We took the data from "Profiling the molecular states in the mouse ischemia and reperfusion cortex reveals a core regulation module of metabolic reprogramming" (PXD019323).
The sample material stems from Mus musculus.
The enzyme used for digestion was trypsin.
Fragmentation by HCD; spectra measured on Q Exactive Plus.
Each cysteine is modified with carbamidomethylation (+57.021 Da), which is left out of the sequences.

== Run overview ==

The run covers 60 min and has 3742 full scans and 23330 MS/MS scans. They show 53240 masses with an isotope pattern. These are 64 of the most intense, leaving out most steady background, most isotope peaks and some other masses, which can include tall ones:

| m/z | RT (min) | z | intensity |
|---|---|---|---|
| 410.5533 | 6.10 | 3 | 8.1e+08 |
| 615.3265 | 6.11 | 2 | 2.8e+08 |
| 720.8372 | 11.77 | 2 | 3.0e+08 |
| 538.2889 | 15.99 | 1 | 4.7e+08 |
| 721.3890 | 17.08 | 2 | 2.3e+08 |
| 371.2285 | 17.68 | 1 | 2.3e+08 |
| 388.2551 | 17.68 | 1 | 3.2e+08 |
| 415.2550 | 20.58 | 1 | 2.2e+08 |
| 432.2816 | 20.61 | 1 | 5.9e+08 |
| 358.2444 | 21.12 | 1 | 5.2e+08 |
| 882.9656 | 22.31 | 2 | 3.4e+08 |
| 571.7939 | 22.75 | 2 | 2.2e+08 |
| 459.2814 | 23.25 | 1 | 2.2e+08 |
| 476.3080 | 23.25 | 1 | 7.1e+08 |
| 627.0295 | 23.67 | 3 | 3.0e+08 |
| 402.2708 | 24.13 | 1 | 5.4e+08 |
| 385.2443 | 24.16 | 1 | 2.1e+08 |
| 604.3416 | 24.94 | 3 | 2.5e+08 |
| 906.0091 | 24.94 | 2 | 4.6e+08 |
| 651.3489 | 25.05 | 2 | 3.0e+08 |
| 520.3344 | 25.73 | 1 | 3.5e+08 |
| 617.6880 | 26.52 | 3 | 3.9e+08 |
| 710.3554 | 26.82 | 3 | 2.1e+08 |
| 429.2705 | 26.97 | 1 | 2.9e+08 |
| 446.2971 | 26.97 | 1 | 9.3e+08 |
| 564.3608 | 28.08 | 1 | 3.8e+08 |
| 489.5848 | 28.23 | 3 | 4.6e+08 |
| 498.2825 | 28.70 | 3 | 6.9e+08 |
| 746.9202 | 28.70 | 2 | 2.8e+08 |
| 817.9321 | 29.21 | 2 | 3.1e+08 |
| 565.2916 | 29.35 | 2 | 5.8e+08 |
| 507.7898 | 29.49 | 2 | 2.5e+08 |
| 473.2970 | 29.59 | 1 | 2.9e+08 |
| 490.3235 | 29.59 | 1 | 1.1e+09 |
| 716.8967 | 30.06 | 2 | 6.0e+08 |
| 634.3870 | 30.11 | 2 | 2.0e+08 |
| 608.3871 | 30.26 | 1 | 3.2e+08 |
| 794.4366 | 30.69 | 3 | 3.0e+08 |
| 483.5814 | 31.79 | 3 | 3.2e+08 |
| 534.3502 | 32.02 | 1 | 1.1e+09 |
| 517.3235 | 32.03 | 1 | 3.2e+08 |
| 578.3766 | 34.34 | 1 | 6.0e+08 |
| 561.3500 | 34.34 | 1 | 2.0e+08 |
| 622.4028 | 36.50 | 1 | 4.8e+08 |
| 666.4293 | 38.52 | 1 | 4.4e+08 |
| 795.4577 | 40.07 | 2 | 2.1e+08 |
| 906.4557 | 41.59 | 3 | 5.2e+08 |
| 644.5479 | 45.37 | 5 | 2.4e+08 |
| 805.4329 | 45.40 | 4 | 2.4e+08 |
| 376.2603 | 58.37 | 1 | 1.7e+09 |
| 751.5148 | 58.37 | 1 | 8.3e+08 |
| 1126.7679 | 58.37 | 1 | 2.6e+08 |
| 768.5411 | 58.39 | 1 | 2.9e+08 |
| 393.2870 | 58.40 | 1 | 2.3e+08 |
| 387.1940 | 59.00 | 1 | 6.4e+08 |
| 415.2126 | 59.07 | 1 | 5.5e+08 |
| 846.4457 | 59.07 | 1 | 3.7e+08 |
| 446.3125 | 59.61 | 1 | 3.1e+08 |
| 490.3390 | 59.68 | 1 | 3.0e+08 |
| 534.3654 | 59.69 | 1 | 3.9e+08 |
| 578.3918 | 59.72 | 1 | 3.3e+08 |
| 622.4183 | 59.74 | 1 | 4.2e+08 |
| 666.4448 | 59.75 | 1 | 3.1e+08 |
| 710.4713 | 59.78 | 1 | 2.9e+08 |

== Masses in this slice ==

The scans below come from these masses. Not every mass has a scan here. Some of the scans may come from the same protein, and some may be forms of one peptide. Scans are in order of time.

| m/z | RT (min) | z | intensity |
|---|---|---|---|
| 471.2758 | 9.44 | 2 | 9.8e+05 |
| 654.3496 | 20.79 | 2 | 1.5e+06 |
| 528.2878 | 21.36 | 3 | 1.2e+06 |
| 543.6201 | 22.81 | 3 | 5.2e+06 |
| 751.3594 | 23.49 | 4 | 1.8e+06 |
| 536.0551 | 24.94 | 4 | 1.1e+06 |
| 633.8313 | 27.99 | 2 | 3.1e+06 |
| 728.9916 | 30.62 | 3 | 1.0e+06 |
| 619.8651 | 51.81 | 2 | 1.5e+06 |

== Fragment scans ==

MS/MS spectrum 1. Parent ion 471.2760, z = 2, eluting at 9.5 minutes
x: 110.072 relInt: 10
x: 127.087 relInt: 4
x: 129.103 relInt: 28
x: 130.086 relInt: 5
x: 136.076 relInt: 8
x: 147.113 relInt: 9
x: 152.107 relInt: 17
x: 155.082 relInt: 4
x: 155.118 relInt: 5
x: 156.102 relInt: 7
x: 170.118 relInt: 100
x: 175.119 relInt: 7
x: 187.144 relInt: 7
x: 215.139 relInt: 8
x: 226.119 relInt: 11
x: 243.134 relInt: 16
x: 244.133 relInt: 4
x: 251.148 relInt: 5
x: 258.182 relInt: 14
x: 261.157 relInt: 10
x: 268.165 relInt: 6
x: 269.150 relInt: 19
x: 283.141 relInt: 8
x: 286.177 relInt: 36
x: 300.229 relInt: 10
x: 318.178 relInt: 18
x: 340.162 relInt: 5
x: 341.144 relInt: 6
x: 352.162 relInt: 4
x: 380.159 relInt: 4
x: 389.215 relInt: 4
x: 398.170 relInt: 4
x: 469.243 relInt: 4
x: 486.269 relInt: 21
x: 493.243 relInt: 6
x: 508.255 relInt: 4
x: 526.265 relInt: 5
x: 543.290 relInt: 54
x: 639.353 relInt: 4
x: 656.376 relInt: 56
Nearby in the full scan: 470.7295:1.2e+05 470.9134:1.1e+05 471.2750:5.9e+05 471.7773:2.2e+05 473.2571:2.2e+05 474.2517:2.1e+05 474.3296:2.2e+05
Assignment: AK[hydroxyisobutyryl]LGPAGNK
Posterior probability: 90%
Source protein: a variant or close relative of Protein kinase C alpha type (Prkca, P20444)
Annotated peaks:
127.09 → internal GP-CO
129.10 → y1-H2O
130.09 → y1-NH3
147.11 → y1
155.08 → internal GP
226.12 → internal GPA
244.13 → y2-NH3
258.18 → a2
261.16 → y2
268.17 → b2-H2O
269.15 → b2-NH3
283.14 → internal GPAG
286.18 → b2
318.18 → y3
340.16 → internal PAGN
389.22 → y4
469.24 → y5-NH3
486.27 → y5
526.27 → y6-NH3
543.29 → y6
639.35 → y7-NH3
656.38 → y7

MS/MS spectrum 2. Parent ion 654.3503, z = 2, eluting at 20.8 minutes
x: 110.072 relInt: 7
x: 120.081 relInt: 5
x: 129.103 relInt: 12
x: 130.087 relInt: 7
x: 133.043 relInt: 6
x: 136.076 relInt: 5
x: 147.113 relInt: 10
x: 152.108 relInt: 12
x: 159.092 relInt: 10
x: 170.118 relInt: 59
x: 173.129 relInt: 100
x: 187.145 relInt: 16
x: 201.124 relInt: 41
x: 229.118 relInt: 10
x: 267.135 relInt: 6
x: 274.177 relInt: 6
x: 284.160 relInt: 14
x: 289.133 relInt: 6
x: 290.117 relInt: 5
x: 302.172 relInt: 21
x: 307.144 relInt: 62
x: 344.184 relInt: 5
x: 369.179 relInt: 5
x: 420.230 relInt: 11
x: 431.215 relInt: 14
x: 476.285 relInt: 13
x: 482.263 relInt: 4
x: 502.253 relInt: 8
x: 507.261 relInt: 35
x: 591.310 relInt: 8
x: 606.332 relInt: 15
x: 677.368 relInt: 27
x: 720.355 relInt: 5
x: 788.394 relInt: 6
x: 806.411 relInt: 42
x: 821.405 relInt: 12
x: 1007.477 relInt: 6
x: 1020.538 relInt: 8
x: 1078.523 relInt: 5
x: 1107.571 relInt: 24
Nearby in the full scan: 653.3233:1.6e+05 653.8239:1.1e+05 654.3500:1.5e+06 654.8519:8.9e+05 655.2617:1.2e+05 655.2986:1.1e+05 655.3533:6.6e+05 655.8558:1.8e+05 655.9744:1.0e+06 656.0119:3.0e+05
Assignment: SLSK[hydroxyisobutyryl]EAVSICK
Posterior probability: 90%
Source protein: Protein kinase C alpha type (Prkca, P20444)
Annotated peaks:
129.10 → y1-H2O
130.09 → y1-NH3
133.04 → immonium C(cam)
147.11 → y1
173.13 → a2
201.12 → b2
274.18 → internal SK[hydroxyisobutyryl]-CO
284.16 → internal SK[hydroxyisobutyryl]-H2O
289.13 → y2-H2O
290.12 → y2-NH3
302.17 → internal SK[hydroxyisobutyryl]
307.14 → y2
344.18 → internal K[hydroxyisobutyryl]E
420.23 → y3
431.22 → internal SK[hydroxyisobutyryl]E
502.25 → internal SK[hydroxyisobutyryl]EA
507.26 → y4
606.33 → y5
677.37 → y6
788.39 → y7-H2O
806.41 → y7
1020.54 → y8
1107.57 → y9

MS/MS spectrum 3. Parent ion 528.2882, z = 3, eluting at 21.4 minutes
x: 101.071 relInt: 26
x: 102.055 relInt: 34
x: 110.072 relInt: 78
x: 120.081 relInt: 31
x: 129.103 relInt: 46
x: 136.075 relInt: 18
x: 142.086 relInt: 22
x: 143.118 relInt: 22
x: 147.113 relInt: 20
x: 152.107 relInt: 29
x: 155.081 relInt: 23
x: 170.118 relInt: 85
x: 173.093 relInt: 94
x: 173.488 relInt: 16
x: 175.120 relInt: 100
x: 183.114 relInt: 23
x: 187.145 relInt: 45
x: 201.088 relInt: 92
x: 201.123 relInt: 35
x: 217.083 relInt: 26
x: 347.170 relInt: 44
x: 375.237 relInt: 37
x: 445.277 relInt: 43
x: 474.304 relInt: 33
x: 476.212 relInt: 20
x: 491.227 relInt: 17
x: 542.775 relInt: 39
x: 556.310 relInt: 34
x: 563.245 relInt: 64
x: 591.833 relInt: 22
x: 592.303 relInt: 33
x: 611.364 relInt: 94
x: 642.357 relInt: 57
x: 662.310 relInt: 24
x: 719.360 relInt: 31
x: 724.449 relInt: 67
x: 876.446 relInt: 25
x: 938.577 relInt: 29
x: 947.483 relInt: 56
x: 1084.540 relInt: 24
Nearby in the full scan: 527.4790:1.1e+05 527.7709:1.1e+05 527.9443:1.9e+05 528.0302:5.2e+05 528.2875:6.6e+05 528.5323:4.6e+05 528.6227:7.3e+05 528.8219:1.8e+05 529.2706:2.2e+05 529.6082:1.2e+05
Assignment: AEVTDEK[hydroxyisobutyryl]LHVTVR
Posterior probability: 90%
Source protein: Protein kinase C alpha type (Prkca, P20444)
Annotated peaks:
102.06 → immonium E
110.07 → immonium H
173.09 → a2
175.12 → y1
183.11 → internal VT-H2O
201.09 → b2
201.12 → internal VT
217.08 → internal TD
375.24 → y3
474.30 → y4
591.83 → y9 2+
611.36 → y5
642.36 → y10 2+
724.45 → y6
938.58 → y7

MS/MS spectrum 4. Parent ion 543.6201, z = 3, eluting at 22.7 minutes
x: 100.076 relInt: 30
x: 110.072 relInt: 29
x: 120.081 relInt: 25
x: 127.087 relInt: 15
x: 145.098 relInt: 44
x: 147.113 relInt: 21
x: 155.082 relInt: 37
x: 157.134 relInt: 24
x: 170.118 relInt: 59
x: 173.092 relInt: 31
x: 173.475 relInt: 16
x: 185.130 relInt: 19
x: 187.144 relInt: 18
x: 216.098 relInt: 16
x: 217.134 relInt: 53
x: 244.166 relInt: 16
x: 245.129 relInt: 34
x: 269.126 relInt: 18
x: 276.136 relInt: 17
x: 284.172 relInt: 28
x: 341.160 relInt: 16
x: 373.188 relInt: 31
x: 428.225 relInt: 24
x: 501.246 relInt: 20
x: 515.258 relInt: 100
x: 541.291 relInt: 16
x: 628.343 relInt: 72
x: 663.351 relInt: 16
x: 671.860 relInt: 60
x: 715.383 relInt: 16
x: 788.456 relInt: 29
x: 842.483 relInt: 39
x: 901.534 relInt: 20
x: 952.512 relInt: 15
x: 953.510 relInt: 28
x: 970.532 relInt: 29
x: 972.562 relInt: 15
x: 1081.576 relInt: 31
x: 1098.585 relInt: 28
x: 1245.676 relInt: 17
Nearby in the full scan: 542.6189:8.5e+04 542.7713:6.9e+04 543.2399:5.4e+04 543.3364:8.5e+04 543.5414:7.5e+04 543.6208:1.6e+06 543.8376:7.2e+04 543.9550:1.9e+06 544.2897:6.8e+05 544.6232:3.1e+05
Assignment: ATNPFQQK[hydroxyisobutyryl]LSGSHK
Posterior probability: 90%
Source protein: Protein tweety homolog 3 (Ttyh3, Q6P5F7)
Annotated peaks:
110.07 → immonium H
120.08 → immonium F
145.10 → a2
147.11 → y1
155.08 → b2-H2O
173.09 → b2
216.10 → internal TN
217.13 → internal PF-CO
245.13 → internal PF
269.13 → b3-H2O
276.14 → internal FQ
284.17 → y2
373.19 → internal PFQ
428.23 → y4
501.25 → internal PFQQ
515.26 → y5
541.29 → y9-NH3 2+
628.34 → y6
663.35 → y11-NH3 2+
671.86 → y11 2+
715.38 → internal PFQQK[hydroxyisobutyryl]
842.48 → y7
953.51 → y8-NH3
970.53 → y8
1081.58 → y9-NH3
1098.59 → y9

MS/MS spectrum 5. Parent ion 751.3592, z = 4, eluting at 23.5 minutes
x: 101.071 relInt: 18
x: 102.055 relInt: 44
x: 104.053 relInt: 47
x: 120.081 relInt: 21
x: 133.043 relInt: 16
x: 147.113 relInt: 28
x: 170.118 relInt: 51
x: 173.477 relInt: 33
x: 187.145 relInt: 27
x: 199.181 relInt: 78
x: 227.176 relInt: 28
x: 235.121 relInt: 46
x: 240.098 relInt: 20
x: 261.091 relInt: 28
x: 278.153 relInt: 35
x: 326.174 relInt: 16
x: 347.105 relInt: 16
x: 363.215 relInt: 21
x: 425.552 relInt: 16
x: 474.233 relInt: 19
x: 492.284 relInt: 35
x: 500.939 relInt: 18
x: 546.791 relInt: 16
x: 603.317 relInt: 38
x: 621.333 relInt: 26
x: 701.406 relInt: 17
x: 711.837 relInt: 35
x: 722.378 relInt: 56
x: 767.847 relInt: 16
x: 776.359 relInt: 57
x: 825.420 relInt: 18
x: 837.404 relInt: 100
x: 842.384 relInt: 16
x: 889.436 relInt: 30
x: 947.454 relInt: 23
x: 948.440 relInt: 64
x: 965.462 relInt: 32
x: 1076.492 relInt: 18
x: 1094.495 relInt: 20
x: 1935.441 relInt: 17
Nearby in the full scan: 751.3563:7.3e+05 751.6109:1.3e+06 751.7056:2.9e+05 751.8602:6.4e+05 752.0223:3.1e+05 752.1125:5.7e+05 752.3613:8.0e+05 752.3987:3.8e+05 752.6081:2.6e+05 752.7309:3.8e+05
Assignment: LLPHKPQLFQDNCGEMEQDTEK[hydroxyisobutyryl]MK
Posterior probability: 40%
Source protein: Endonuclease domain-containing 1 protein (Endod1, Q8C522), if the peptide is right
Annotated peaks:
101.07 → immonium Q
102.06 → immonium E
104.05 → immonium M
120.08 → immonium F
133.04 → immonium C(cam)
147.11 → y1
199.18 → a2
227.18 → b2
235.12 → internal PH
261.09 → internal EM
278.15 → y2
347.11 → internal CGE
363.22 → internal PHK
474.23 → y7-H2O 2+
492.28 → y3
603.32 → y4-H2O
621.33 → y4
701.41 → internal PHKPQL
722.38 → y5
837.40 → y6
889.44 → b15 2+
947.45 → y7-H2O
948.44 → y7-NH3
965.46 → y7
1076.49 → y8-H2O
1094.50 → y8

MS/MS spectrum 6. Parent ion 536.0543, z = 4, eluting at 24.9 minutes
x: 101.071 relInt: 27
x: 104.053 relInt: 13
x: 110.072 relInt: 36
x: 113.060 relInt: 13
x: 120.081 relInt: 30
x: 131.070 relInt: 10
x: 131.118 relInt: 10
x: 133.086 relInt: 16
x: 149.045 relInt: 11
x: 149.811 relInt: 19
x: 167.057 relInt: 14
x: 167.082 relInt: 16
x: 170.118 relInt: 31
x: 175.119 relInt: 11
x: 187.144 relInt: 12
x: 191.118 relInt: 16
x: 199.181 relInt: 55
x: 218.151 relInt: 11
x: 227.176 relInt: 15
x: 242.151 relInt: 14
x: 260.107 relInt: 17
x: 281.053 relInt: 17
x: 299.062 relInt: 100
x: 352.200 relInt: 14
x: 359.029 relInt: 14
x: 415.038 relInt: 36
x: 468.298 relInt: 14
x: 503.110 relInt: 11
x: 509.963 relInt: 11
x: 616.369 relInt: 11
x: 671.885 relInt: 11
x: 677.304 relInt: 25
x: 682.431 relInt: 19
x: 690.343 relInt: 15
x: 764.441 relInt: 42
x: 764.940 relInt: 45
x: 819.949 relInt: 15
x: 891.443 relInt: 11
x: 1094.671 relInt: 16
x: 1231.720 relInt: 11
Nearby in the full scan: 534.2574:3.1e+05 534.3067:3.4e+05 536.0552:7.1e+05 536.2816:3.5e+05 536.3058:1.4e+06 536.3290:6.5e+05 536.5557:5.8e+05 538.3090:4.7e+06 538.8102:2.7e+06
Assignment: LLQMQPAQHGEIIK[hydroxyisobutyryl]HLAK
Posterior probability: 40%
Source protein: AP-3 complex subunit beta-2 (Ap3b2, Q9JME5), if the peptide is right
Annotated peaks:
101.07 → immonium Q
104.05 → immonium M
110.07 → immonium H
199.18 → a2
218.15 → y2
227.18 → b2
468.30 → y4
509.96 → y13 3+
616.37 → y10 2+
671.89 → y11-NH3 2+
682.43 → y5
764.44 → y13 2+
764.94 → y13 2+ iso1
819.95 → y14-NH3 2+
1094.67 → y9
1231.72 → y10

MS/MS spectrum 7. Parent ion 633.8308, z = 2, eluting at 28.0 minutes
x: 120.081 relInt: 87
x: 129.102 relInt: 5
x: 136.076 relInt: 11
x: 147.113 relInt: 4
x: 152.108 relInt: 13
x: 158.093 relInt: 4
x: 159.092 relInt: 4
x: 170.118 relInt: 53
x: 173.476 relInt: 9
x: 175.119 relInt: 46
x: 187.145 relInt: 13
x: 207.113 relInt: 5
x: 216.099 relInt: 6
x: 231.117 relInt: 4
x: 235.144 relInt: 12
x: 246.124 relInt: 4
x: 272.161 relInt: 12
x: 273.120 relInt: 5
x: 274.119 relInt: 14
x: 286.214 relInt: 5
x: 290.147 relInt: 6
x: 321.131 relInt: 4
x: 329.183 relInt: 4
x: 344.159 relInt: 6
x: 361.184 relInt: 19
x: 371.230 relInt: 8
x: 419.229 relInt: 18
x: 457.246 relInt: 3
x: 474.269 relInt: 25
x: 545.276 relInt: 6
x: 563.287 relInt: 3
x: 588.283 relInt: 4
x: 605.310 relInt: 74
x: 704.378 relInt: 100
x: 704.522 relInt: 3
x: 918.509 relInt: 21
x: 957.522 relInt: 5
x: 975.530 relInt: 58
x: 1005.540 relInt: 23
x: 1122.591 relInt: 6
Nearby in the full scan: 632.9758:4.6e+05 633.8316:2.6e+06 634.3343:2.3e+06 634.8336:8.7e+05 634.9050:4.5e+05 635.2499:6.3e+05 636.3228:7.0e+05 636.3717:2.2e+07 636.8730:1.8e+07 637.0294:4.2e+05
Assignment: GSFGK[hydroxyisobutyryl]VMLADR
Posterior probability: 90%
Source protein: Protein kinase C alpha type (Prkca, P20444)
Annotated peaks:
120.08 → immonium F
158.09 → y1-NH3
175.12 → y1
231.12 → internal VM
272.16 → internal GK[hydroxyisobutyryl]
273.12 → y2-NH3
274.12 → b3-H2O
290.15 → y2
344.16 → y3-NH3
361.18 → y3
371.23 → internal GK[hydroxyisobutyryl]V
419.23 → internal FGK[hydroxyisobutyryl]
457.25 → y4-NH3
474.27 → y4
545.28 → b5-H2O
563.29 → b5
588.28 → y5-NH3
605.31 → y5
704.38 → y6
918.51 → y7
957.52 → y8-H2O
975.53 → y8
1122.59 → y9

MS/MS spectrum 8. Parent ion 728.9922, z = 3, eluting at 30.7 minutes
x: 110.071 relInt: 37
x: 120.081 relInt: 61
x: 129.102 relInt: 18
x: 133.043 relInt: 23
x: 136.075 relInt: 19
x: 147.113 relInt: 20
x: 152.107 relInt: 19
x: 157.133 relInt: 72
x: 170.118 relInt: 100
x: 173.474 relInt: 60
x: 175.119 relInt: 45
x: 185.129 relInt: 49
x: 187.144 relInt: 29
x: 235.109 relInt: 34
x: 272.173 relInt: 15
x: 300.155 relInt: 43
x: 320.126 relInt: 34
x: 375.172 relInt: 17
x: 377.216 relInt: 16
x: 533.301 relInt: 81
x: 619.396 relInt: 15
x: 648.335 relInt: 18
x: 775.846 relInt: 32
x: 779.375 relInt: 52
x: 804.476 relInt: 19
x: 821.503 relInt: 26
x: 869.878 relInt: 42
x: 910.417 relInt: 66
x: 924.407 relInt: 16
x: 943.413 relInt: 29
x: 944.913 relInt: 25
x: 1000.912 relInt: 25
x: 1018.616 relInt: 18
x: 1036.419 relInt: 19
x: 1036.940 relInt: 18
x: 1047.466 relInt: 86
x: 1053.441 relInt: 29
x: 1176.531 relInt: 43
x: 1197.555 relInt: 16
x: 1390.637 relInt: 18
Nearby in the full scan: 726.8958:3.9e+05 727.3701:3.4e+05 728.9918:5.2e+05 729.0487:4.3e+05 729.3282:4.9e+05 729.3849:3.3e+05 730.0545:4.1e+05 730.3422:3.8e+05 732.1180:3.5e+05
Assignment: IADFGMCK[hydroxyisobutyryl]EHMMDGVTTR
Posterior probability: 90%
Source protein: Protein kinase C alpha type (Prkca, P20444)
Annotated peaks:
110.07 → immonium H
120.08 → immonium F
133.04 → immonium C(cam)
157.13 → a2
175.12 → y1
185.13 → b2
300.16 → b3
320.13 → internal DFG
375.17 → internal CK[hydroxyisobutyryl]
377.22 → y3
533.30 → y5
648.34 → y6
775.85 → y12 2+
779.38 → y7
869.88 → y14 2+
910.42 → y8
943.41 → y15 2+
1000.91 → y16 2+
1036.42 → y17 2+
1047.47 → y9
1176.53 → y10
1390.64 → y11

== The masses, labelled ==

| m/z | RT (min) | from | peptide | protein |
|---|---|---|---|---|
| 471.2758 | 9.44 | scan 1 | AK[hydroxyisobutyryl]LGPAGNK | a variant or close relative of Prkca |
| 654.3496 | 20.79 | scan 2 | SLSK[hydroxyisobutyryl]EAVSICK | Prkca |
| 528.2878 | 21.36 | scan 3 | AEVTDEK[hydroxyisobutyryl]LHVTVR | Prkca |
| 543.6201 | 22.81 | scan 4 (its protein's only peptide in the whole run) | ATNPFQQK[hydroxyisobutyryl]LSGSHK | Ttyh3 (rests on one peptide) |
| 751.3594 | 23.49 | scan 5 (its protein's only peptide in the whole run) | LLPHKPQLFQDNCGEMEQDTEK[hydroxyisobutyryl]MK (only a guess) | Endod1, if the peptide is right (rests on one peptide) |
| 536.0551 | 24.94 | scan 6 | LLQMQPAQHGEIIK[hydroxyisobutyryl]HLAK (only a guess) | Ap3b2, if the peptide is right |
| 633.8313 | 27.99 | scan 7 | GSFGK[hydroxyisobutyryl]VMLADR | Prkca |
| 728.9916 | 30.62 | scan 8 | IADFGMCK[hydroxyisobutyryl]EHMMDGVTTR | Prkca |
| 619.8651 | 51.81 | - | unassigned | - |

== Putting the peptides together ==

- Scans 1, 2, 3, 7 and 8: 5 peptides of Protein kinase C alpha type (Prkca, P20444) or of its close relatives.